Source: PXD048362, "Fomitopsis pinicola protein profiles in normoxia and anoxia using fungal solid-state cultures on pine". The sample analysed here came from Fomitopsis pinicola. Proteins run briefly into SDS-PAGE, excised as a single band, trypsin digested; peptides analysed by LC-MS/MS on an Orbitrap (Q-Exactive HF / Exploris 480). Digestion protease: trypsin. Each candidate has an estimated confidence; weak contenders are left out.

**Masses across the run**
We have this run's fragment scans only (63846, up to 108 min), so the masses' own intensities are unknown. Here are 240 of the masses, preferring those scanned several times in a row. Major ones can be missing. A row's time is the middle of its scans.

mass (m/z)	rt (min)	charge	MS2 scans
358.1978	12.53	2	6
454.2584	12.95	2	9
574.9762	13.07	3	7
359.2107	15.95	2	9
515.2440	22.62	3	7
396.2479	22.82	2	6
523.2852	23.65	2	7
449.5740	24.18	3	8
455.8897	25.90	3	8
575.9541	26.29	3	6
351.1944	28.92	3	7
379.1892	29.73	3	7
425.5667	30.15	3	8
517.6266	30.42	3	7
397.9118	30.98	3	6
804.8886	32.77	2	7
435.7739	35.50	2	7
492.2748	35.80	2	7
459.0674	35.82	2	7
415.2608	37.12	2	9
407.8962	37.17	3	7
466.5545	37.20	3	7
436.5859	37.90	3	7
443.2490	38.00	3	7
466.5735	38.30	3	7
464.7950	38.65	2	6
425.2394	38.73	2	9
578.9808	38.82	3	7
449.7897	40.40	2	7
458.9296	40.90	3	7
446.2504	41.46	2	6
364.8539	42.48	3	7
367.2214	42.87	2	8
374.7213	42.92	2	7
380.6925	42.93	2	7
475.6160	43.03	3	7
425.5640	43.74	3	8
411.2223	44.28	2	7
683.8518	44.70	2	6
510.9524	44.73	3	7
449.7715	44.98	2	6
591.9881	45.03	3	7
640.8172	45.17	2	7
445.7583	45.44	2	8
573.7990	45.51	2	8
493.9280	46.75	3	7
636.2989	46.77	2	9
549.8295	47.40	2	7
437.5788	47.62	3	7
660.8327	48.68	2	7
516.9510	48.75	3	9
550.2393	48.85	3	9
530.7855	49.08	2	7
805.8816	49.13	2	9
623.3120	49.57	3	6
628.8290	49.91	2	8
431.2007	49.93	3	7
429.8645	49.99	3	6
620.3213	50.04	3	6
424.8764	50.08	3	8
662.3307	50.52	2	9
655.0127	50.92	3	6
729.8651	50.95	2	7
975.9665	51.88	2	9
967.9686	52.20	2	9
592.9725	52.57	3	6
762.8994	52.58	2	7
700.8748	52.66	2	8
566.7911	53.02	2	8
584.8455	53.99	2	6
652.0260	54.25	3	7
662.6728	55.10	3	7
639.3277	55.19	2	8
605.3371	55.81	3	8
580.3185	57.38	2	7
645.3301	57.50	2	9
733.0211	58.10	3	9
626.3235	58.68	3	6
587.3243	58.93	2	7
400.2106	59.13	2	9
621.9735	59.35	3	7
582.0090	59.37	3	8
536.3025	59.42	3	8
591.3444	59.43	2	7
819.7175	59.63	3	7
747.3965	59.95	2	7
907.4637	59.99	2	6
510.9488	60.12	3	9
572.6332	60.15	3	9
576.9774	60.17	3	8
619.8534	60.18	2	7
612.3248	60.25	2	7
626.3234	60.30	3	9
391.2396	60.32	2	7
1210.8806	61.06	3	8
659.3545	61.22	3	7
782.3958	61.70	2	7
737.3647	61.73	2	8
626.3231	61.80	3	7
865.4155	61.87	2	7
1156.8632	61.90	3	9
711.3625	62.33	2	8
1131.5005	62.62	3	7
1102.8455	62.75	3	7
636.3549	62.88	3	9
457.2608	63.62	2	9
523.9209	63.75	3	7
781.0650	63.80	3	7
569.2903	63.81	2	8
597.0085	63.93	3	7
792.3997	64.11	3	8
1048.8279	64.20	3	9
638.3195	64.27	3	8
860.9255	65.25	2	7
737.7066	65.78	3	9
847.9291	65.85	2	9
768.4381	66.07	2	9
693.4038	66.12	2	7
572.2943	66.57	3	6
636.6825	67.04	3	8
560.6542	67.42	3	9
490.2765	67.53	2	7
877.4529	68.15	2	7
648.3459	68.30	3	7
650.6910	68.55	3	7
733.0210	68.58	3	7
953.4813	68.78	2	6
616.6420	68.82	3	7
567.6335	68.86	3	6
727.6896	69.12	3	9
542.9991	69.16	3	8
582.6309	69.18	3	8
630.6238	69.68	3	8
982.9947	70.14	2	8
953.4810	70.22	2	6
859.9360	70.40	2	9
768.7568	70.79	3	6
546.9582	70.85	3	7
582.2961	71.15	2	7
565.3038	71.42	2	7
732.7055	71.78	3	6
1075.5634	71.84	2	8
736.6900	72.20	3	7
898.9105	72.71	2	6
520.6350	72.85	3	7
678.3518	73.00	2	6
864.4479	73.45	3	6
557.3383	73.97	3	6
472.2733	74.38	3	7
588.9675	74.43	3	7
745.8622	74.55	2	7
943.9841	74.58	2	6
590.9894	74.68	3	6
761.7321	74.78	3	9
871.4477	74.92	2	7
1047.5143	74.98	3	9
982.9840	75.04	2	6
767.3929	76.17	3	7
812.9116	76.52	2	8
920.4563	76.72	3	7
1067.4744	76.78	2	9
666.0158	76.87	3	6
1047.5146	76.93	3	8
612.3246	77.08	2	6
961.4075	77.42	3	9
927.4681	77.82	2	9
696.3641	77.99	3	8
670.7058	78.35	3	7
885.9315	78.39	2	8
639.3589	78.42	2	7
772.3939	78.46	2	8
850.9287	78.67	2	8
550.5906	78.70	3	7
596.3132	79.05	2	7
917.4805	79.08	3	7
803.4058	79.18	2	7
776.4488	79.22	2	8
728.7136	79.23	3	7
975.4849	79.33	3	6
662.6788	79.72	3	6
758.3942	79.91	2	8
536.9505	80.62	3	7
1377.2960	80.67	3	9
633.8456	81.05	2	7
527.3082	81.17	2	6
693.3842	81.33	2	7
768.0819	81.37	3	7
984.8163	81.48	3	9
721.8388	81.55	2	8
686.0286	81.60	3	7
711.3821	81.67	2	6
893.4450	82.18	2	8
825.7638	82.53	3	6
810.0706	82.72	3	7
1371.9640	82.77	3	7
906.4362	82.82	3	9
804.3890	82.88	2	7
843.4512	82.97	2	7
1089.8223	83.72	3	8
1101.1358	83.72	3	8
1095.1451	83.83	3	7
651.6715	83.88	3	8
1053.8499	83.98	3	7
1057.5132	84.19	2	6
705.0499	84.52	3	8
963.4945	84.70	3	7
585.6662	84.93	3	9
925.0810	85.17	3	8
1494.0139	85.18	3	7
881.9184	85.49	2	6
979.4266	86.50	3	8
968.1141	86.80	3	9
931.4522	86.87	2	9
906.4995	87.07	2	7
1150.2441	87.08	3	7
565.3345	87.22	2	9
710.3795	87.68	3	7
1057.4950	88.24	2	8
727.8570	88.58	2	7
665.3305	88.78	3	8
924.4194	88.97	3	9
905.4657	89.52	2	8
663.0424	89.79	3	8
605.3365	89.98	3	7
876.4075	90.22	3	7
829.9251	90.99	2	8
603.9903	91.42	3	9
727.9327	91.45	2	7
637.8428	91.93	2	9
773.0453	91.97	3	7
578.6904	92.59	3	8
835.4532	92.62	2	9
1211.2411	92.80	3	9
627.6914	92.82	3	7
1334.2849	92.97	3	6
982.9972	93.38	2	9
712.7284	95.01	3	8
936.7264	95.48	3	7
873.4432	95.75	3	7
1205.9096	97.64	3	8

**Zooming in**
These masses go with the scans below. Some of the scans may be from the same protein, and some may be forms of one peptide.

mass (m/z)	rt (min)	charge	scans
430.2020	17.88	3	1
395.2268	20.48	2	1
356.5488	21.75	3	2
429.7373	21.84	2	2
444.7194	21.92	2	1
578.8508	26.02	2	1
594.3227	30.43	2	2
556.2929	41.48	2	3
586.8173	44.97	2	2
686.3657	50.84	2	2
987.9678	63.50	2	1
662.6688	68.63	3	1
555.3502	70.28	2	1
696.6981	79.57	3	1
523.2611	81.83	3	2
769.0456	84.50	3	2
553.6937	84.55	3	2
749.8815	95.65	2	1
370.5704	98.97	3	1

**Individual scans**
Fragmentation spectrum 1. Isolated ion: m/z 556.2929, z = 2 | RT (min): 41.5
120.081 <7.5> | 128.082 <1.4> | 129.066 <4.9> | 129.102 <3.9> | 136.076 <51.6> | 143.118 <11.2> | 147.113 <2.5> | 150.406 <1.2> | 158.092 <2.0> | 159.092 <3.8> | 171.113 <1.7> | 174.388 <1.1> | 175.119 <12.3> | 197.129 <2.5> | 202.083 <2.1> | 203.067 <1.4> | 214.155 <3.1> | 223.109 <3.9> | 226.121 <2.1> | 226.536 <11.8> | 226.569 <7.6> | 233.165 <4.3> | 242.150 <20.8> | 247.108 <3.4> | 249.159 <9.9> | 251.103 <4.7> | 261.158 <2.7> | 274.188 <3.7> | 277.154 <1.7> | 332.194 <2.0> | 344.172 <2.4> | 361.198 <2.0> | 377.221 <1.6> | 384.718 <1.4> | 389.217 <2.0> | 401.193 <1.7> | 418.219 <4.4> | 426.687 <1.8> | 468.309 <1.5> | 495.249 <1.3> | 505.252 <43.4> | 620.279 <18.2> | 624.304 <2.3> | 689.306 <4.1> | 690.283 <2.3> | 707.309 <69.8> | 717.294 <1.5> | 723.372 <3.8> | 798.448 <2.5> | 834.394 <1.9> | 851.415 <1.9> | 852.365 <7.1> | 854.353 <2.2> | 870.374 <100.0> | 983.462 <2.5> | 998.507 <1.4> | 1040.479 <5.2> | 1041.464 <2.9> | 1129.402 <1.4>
Best hit: IFQVEYANK (confidence 99%)
Matched peaks:
| m/z | ion |
|---|---|
| 136.076 | Y immonium |
| 120.081 | F immonium |
| 233.165 | a2 |
| 129.102 | y1-H2O |
| 723.372 | y6 |
| 261.158 | b2 |
| 147.113 | y1 |
| 624.304 | y5 |
| 389.217 | b3 |
| 332.194 | y3 |
| 834.394 | b7-NH3 |
| 851.415 | b7 |
| 998.507 | y8 |
| 495.249 | y4 |
Likely co-fragmented peptide: AGIYSDSGWR (2+), giving b2 129.066, y1 175.119, b3 242.150, y2 361.198, y3 418.219, y4 505.252, y5 620.279, y6 707.309, y7 870.374, y8 983.462, y9 1040.479

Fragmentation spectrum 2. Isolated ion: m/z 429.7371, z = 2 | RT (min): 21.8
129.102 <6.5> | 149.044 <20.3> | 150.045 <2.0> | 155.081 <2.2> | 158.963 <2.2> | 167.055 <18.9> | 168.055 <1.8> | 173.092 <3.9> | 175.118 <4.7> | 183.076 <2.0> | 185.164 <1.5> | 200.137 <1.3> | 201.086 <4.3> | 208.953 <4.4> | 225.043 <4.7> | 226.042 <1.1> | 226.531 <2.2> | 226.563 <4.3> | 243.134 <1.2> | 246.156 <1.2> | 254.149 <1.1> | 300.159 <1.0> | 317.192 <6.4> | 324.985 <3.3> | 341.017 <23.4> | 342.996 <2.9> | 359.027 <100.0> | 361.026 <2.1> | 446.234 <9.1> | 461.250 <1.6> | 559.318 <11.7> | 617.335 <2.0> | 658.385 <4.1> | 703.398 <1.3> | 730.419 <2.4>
Best hit: EAVLEAAR (confidence 99%)
Matched peaks:
| m/z | ion |
|---|---|
| 559.318 | y5 |
| 446.234 | y4 |
| 317.192 | y3 |
| 175.118 | y1 |
| 201.086 | b2 |
| 658.385 | y6 |
| 173.092 | a2 |
| 183.076 | b2-H2O |
| 246.156 | y2 |

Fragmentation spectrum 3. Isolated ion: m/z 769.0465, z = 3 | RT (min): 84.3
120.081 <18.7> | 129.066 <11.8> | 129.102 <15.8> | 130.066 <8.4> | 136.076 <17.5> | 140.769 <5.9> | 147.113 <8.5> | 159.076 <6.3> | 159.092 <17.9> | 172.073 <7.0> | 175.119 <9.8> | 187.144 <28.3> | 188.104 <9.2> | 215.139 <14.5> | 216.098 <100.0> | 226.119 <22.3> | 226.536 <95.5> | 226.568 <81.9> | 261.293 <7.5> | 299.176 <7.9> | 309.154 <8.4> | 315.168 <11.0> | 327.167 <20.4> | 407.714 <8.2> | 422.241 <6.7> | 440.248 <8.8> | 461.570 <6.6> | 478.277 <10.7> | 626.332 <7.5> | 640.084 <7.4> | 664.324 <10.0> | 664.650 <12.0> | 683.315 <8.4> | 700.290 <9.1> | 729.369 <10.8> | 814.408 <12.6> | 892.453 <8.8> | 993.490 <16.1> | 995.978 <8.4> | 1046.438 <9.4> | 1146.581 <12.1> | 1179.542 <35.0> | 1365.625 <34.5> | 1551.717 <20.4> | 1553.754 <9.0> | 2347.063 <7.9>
Best hit: TNVPQTLWWGETYNHVFGR (confidence 99%)
Matched peaks:
| m/z | ion |
|---|---|
| 216.098 | b2 |
| 1179.542 | y10 |
| 1365.625 | y11 |
| 187.144 | internal TL-CO |
| 226.119 | internal PQ |
| 327.167 | internal PQT |
| 1551.717 | y12 |
| 120.081 | F immonium |
| 159.092 | W immonium |
| 136.076 | Y immonium |
| 993.490 | y8 |
| 215.139 | internal TL |
| 315.168 | b3 |
| 729.369 | y6 |
| 478.277 | y4 |
| 664.324 | y16+++ |
| 175.119 | y1 |
| 188.104 | a2 |
| 892.453 | y7 |
| 440.248 | internal PQTL |
| 683.315 | y11++ |
| 309.154 | internal PQT-H2O |
| 995.978 | y16++ |
| 626.332 | internal PQTLW |

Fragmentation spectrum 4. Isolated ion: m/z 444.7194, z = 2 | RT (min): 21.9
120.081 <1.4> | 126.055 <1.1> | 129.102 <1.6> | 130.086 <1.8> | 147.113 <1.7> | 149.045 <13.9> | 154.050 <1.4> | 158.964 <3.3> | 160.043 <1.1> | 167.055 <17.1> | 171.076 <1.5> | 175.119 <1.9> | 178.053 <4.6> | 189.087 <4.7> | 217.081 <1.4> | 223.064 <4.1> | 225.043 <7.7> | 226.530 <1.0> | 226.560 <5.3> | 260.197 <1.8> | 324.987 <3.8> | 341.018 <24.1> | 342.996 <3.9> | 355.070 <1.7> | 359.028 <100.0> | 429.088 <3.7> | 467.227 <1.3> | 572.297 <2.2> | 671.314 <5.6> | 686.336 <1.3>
Best hit: TTNPWNR (confidence 90%)
Matched peaks:
| m/z | ion |
|---|---|
| 572.297 | y4 |
| 175.119 | y1 |
| 686.336 | y5 |

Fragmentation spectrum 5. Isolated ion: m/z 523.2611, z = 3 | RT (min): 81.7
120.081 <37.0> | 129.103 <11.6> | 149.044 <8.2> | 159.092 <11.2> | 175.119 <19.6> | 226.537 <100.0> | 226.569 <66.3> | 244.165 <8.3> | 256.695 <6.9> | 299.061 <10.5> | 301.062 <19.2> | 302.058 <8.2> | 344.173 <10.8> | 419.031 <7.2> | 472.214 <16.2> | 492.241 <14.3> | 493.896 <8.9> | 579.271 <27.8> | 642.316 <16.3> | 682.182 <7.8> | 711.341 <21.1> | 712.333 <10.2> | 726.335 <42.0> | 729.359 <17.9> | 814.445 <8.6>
Best hit: ARDEVASLFSMWR (confidence 99%)
Matched peaks:
| m/z | ion |
|---|---|
| 726.335 | y5 |
| 120.081 | F immonium |
| 579.271 | y4 |
| 711.341 | b7-H2O |
| 175.119 | y1 |
| 729.359 | b7 |
| 642.316 | b6 |
| 472.214 | b4 |
| 492.241 | y3 |
| 159.092 | W immonium |
| 344.173 | y2-NH3 |
| 712.333 | b7-NH3 |

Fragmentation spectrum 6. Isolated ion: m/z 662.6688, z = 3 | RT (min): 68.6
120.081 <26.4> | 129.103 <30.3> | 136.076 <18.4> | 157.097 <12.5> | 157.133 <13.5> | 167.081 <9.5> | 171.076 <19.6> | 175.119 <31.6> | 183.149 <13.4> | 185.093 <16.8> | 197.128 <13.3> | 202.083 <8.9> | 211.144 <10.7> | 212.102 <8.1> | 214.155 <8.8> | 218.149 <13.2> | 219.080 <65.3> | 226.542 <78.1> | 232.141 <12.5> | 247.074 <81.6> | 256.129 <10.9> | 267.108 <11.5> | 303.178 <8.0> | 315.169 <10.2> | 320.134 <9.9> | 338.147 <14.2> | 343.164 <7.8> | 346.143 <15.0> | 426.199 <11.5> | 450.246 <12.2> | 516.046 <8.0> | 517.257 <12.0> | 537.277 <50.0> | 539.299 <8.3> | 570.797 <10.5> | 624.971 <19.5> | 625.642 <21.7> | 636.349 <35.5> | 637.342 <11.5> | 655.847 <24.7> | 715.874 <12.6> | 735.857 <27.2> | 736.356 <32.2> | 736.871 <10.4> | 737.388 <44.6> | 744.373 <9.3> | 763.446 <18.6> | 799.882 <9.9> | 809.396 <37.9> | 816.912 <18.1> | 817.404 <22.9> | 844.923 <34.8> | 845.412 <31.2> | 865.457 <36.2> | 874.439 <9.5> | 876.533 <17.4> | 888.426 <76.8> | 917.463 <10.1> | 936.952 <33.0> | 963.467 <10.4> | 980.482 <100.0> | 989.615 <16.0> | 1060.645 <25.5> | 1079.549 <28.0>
Best hit: IPSAFC[+57.0215]GLYGLRPSYER (confidence 99%)
Matched peaks:
| m/z | ion |
|---|---|
| 888.426 | y15++ |
| 809.396 | y13++ |
| 844.923 | y14++ |
| 936.952 | y16++ |
| 736.356 | y12++ M+1 |
| 175.119 | y1 |
| 735.857 | y12++ |
| 120.081 | F immonium |
| 655.847 | y11++ |
| 624.971 | y16+++ |
| 136.076 | Y immonium |
| 183.149 | a2 |
| 256.129 | internal PSA |
| 211.144 | b2 |
| 570.797 | y9++ |
Likely co-fragmented peptide: DMVDQTVSAFGR (2+), giving y2 232.141, b2 247.074, b3 346.143, y4 450.246, y5 537.277, y6 636.349, y8 865.457, y9 980.482, y10 1079.549

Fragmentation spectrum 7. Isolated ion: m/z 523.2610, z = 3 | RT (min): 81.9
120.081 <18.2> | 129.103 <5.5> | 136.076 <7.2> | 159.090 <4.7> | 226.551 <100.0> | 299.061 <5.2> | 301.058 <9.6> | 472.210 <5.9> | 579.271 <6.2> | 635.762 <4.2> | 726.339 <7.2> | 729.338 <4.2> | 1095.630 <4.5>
Same precursor as scan 5 and at about the same time. The peaks in common include scan 5's b4, y4 and y5.
Best hit: ARDEVASLFSMWR (confidence 90%)
Matched peaks:
| m/z | ion |
|---|---|
| 120.081 | F immonium |
| 726.339 | y5 |
| 579.271 | y4 |
| 472.210 | b4 |
| 159.090 | W immonium |

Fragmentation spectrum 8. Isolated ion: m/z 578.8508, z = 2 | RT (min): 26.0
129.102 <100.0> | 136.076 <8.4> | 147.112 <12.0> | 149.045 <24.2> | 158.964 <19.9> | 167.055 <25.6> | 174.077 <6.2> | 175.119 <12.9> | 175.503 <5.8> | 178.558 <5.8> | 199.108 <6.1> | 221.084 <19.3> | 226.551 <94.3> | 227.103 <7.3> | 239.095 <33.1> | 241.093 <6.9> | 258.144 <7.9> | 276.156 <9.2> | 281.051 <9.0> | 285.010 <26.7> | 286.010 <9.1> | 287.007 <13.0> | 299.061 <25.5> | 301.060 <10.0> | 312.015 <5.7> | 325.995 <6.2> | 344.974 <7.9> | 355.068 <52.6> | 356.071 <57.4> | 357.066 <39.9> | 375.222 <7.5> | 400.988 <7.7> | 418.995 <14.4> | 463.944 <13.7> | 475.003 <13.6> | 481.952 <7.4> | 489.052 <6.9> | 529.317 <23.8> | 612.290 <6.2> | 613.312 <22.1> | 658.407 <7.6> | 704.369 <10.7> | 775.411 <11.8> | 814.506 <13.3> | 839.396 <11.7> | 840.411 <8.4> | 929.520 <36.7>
Best hit: VKDGVVLAVEK (confidence 90%)
Matched peaks:
| m/z | ion |
|---|---|
| 129.102 | y1-H2O |
| 929.520 | y9 |
| 529.317 | y10++ |
| 814.506 | y8 |
| 147.112 | y1 |
| 276.156 | y2 |
| 258.144 | y2-H2O |
| 658.407 | y6 |
| 375.222 | y3 |

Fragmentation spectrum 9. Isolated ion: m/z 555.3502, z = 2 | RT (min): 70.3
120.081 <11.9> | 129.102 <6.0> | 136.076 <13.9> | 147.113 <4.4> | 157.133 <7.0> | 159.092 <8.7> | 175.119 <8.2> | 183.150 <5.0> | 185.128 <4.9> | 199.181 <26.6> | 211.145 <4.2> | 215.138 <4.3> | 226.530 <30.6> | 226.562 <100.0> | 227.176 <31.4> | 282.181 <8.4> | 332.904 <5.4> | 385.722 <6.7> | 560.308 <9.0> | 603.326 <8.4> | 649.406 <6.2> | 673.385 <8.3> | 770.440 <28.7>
Best hit: LLLPLAVENK (confidence 99%)
Matched peaks:
| m/z | ion |
|---|---|
| 227.176 | b2 |
| 770.440 | y7 |
| 199.181 | a2 |
| 560.308 | y5 |
| 282.181 | internal PLA |
| 673.385 | y6 |
| 385.722 | y7++ |
| 129.102 | y1-H2O |
| 147.113 | y1 |

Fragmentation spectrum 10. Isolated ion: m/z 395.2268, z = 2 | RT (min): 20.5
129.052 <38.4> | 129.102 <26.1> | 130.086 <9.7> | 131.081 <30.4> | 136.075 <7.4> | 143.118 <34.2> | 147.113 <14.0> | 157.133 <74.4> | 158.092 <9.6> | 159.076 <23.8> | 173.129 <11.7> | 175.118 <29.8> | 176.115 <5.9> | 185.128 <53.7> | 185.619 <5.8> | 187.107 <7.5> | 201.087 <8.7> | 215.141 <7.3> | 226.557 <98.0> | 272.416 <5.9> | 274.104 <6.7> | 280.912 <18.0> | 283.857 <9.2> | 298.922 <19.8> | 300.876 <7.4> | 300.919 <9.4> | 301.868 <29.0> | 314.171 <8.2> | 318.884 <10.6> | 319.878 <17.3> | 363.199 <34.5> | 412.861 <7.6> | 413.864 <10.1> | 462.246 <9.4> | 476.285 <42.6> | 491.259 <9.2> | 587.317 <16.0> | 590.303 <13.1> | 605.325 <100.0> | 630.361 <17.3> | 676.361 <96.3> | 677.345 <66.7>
Best hit: LAELSTR (confidence 85%)
Matched peaks:
| m/z | ion |
|---|---|
| 605.325 | y5 |
| 676.361 | y6 |
| 157.133 | a2 |
| 185.128 | b2 |
| 476.285 | y4 |
| 363.199 | y3 |
| 175.118 | y1 |
| 587.317 | y5-H2O |
| 158.092 | y1-NH3 |
| 201.087 | internal AE |
| 314.171 | b3 |

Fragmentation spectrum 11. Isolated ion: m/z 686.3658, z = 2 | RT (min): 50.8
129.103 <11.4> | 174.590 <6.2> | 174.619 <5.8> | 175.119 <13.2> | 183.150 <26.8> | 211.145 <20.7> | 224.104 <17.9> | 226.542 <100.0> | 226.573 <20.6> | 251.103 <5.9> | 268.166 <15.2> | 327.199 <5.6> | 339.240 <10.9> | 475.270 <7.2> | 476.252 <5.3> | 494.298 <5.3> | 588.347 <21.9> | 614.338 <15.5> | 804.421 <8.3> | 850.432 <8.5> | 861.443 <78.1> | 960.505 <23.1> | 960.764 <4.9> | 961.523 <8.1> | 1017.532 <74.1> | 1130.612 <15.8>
Best hit: GSPLGVGTDIGGSVR (confidence 99%)
Matched peaks:
| m/z | ion |
|---|---|
| 861.443 | y9 |
| 1017.532 | y11 |
| 183.150 | internal PL-CO |
| 960.505 | y10 |
| 588.347 | y6 |
| 211.145 | internal PL |
| 224.104 | b3-H2O |
| 1130.612 | y12 |
| 614.338 | y13++ |
| 268.166 | internal PLG |
| 175.119 | y1 |
| 804.421 | y8 |

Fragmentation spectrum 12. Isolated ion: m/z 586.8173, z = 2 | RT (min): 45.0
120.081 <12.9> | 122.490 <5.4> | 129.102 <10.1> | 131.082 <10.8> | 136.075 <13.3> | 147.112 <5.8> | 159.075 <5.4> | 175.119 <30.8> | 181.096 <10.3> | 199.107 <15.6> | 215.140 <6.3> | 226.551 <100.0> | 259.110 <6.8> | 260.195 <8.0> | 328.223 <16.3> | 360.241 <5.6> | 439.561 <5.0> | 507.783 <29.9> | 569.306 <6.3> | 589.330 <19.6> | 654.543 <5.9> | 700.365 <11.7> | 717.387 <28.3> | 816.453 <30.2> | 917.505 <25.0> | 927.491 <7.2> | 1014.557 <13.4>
Best hit: SAPTVQSLVDR (confidence 99%)
Matched peaks:
| m/z | ion |
|---|---|
| 175.119 | y1 |
| 816.453 | y7 |
| 507.783 | y9++ |
| 717.387 | y6 |
| 917.505 | y8 |
| 589.330 | y5 |
| 199.107 | internal PT |
| 1014.557 | y9 |
| 700.365 | y6-NH3 |
| 131.082 | a2 |
| 181.096 | internal PT-H2O |
| 159.075 | b2 |

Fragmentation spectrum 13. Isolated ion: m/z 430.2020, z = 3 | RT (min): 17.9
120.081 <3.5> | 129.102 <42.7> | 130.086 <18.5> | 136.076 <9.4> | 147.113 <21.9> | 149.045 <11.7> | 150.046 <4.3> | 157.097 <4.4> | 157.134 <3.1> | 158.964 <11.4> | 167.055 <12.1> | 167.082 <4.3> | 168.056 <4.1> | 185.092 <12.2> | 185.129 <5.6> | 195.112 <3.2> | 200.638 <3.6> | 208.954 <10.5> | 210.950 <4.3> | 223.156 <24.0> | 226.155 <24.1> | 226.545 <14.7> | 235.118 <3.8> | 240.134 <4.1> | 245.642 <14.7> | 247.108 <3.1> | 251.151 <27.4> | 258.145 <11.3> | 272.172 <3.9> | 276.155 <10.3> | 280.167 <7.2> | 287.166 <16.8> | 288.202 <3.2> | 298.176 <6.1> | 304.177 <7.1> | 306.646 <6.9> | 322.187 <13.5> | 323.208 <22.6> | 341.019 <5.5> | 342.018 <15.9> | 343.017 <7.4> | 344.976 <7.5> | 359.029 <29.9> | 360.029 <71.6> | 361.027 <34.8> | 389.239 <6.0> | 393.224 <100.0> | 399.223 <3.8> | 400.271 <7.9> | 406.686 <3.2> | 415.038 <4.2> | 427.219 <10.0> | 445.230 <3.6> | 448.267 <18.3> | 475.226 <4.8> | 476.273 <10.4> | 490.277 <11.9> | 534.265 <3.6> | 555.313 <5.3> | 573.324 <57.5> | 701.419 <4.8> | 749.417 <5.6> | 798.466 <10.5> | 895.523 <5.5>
Best hit: EYALAEHGEGGR (confidence 90%)
Matched peaks:
| m/z | ion |
|---|---|
| 136.076 | Y immonium |
| 306.646 | y6++ |
| 475.226 | y5 |
| 406.686 | y8++ |
Likely co-fragmented peptide: HLAAPPKPSIEK (3+), giving y1 147.113, b2 251.151, y2 276.155, b3 322.187, y3 389.239, b4 393.224, y4 476.273, b5 490.277, y5 573.324, y6 701.419, y7 798.466, y8 895.523

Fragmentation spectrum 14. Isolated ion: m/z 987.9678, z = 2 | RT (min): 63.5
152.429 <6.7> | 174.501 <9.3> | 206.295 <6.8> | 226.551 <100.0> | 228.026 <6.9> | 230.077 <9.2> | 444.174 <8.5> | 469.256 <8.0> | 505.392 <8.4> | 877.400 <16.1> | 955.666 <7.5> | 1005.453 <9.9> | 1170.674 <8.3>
Best hit: NDVDVGTGLVGAPAC[+57.0215]GDVMK (confidence 60%)
Matched peaks:
| m/z | ion |
|---|---|
| 877.400 | y8 |
| 1005.453 | y10 |
| 230.077 | b2 |
| 444.174 | b4 |

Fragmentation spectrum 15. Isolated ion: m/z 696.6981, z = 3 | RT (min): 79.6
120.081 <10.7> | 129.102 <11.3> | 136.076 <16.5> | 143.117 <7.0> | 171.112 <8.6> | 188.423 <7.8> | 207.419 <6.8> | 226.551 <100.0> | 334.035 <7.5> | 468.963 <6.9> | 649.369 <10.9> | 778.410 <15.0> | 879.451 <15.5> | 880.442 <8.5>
Best hit: AVVAHQLTNC[+57.0215]LTEIFVDR picked at isotope +2 (confidence 60%)
Matched peaks:
| m/z | ion |
|---|---|
| 879.451 | y7 |
| 778.410 | y6 |
| 649.369 | y5 |
| 120.081 | F immonium |
| 171.112 | b2 |
| 143.117 | a2 |

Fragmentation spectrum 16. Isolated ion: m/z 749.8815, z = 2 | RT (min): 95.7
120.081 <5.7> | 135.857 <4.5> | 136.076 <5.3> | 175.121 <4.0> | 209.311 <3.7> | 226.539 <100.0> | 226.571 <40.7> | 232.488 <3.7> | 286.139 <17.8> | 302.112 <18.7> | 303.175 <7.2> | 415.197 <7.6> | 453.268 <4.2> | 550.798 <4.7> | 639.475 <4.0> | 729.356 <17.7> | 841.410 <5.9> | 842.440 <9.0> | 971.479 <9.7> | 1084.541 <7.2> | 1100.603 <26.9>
Best hit: DWLIELPVDDQR (confidence 99%)
Matched peaks:
| m/z | ion |
|---|---|
| 302.112 | b2 |
| 729.356 | y6 |
| 971.479 | y8 |
| 842.440 | y7 |
| 415.197 | b3 |
| 303.175 | y2 |
| 453.268 | internal IELP |
| 175.121 | y1 |

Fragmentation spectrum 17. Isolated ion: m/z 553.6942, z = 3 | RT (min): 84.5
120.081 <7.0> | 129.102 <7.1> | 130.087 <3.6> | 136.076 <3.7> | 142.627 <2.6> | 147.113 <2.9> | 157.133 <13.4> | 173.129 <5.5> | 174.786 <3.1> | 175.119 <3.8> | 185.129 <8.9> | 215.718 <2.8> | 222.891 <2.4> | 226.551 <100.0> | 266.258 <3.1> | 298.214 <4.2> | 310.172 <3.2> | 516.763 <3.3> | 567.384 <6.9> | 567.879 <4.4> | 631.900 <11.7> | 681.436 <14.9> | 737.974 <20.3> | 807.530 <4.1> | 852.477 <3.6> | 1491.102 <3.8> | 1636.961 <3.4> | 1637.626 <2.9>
Best hit: ALLVEGIRPVLPLIR (confidence 90%)
Matched peaks:
| m/z | ion |
|---|---|
| 737.974 | y13++ |
| 681.436 | y12++ |
| 157.133 | a2 |
| 631.900 | y11++ |
| 185.129 | b2 |
| 567.384 | y10++ |
| 298.214 | b3 |
| 175.119 | y1 |

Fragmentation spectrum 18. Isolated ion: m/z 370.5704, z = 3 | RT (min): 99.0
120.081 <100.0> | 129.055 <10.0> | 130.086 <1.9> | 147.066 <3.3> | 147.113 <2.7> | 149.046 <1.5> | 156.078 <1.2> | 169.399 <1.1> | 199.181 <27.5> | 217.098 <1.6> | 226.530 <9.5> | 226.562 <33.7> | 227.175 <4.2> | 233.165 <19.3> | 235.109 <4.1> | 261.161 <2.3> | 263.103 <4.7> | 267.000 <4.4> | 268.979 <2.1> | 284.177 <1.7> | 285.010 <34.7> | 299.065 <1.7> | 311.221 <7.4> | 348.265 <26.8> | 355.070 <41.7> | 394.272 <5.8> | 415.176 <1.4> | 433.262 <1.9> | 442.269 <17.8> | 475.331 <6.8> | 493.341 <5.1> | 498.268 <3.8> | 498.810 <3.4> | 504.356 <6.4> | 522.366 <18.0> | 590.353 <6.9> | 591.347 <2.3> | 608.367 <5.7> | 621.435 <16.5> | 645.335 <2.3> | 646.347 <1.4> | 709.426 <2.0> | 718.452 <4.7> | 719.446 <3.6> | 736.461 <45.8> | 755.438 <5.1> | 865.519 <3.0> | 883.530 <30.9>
Best hit: LLLPLAVENK (confidence 85%)
Matched peaks:
| m/z | ion |
|---|---|
| 883.530 | y8 |
| 199.181 | a2 |
| 442.269 | y8++ |
| 621.435 | b6 |
| 227.175 | b2 |
| 498.810 | y9++ |
| 865.519 | y8-H2O |
| 147.113 | y1 |
| 261.161 | y2 |
| 130.086 | y1-NH3 |
| 433.262 | y8-H2O++ |

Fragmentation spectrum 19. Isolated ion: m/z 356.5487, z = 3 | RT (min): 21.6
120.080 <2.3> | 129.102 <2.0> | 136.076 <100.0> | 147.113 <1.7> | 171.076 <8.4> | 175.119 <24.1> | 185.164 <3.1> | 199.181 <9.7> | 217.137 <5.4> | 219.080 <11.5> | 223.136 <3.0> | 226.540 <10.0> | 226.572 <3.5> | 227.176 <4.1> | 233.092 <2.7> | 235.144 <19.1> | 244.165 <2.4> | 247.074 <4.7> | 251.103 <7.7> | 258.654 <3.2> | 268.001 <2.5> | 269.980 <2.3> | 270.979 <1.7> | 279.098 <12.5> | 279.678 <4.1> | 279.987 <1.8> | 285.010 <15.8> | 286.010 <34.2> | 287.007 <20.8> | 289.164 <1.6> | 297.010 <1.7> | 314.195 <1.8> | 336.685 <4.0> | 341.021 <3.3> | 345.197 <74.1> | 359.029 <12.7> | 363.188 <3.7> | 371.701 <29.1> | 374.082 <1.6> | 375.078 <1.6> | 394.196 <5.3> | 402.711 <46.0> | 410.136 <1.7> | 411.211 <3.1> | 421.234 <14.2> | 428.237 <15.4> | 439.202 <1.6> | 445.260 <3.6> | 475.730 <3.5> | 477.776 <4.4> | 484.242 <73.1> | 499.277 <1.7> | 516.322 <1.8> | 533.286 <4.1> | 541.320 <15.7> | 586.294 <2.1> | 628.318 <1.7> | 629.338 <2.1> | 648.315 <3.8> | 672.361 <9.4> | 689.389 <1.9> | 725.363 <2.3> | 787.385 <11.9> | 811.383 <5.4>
Best hit: LLVPEANRR (confidence 99%)
Matched peaks:
| m/z | ion |
|---|---|
| 371.701 | y6++ |
| 175.119 | y1 |
| 428.237 | y3-NH3 |
| 421.234 | y7++ |
| 199.181 | a2 |
| 477.776 | y8++ |
| 227.176 | b2 |
| 363.188 | y6-NH3++ |
| 445.260 | y3 |
| 258.654 | y4++ |
| 223.136 | y3++ |
| 725.363 | y6-NH3 |
| 314.195 | y2-NH3 |
| 628.318 | y5-NH3 |
| 499.277 | y4-NH3 |

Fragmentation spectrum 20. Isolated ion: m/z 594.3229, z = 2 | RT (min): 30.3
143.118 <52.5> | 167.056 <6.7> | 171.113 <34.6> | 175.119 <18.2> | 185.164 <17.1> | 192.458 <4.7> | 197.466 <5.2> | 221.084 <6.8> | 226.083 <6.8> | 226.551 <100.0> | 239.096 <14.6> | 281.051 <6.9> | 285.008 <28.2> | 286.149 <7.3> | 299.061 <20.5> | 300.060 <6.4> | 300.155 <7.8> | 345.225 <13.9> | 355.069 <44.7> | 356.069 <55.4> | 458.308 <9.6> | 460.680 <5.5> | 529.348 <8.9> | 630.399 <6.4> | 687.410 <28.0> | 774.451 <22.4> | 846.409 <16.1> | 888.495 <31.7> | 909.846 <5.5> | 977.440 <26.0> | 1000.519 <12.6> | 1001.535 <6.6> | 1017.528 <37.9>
Best hit: AVENSGTAIGLR (confidence 99%)
Matched peaks:
| m/z | ion |
|---|---|
| 143.118 | a2 |
| 1017.528 | y10 |
| 171.113 | b2 |
| 888.495 | y9 |
| 687.410 | y7 |
| 774.451 | y8 |
| 175.119 | y1 |
| 345.225 | y3 |
| 1000.519 | y10-NH3 |
| 458.308 | y4 |
| 529.348 | y5 |
| 300.155 | b3 |
| 630.399 | y6 |

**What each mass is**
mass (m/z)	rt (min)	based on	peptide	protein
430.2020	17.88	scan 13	EYALAEHGEGGR	amidase (S8DR45)
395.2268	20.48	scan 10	LAELSTR	Proteasome subunit alpha type (S8FND5)
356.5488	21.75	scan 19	LLVPEANRR	Proteasome subunit alpha type (S8FND5)
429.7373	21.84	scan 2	EAVLEAAR	Proteasome subunit alpha type (S8FND5)
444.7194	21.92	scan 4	TTNPWNR	amidase (S8DR45)
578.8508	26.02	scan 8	VKDGVVLAVEK	Proteasome subunit alpha type (S8FND5)
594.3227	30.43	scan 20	AVENSGTAIGLR	Proteasome subunit alpha type (S8FND5)
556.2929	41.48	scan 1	IFQVEYANK	Proteasome subunit alpha type (S8FND5)
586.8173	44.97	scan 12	SAPTVQSLVDR	Proteasome subunit alpha type (S8FND5)
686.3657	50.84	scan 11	GSPLGVGTDIGGSVR	amidase (S8DR45)
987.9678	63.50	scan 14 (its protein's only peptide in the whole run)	NDVDVGTGLVGAPAC[+57.0215]GDVMK (uncertain)	Iron-sulfur cluster assembly protein (S8EHS3), if the peptide is right (rests on one peptide)
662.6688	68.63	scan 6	IPSAFC[+57.0215]GLYGLRPSYER	amidase (S8DR45)
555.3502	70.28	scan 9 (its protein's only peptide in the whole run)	LLLPLAVENK	DUF2828 domain-containing protein (S8F9S4) (rests on one peptide)
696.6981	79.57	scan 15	AVVAHQLTNC[+57.0215]LTEIFVDR picked at isotope +2 (uncertain)	amidase (S8DR45), if the peptide is right
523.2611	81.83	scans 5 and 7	ARDEVASLFSMWR	Proteasome subunit alpha type (S8FND5)
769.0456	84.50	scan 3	TNVPQTLWWGETYNHVFGR	amidase (S8DR45)
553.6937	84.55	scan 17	ALLVEGIRPVLPLIR	ARM repeat-containing protein (A0A165P285)
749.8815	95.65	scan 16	DWLIELPVDDQR	amidase (S8DR45)
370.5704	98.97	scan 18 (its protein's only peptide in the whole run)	LLLPLAVENK	DUF2828 domain-containing protein (S8F9S4) (rests on one peptide)

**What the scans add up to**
- Scans 1, 2, 5, 7, 8, 10, 12, 19 and 20: 8 peptides of Proteasome subunit alpha type (FOMPIDRAFT_1022685, S8FND5, Fomitopsis schrenkii). These scans cover residues 21-52, 58-66, 92-115 and 181-195 of its 247 residues.
- Scans 3, 4, 6, 11, 13 and 16: 6 peptides of amidase (FOMPIDRAFT_1133016, S8DR45, Fomitopsis schrenkii). These scans cover residues 26-37, 177-202, 221-252 and 310-321 of its 567 residues. Scan 15 may belong here too.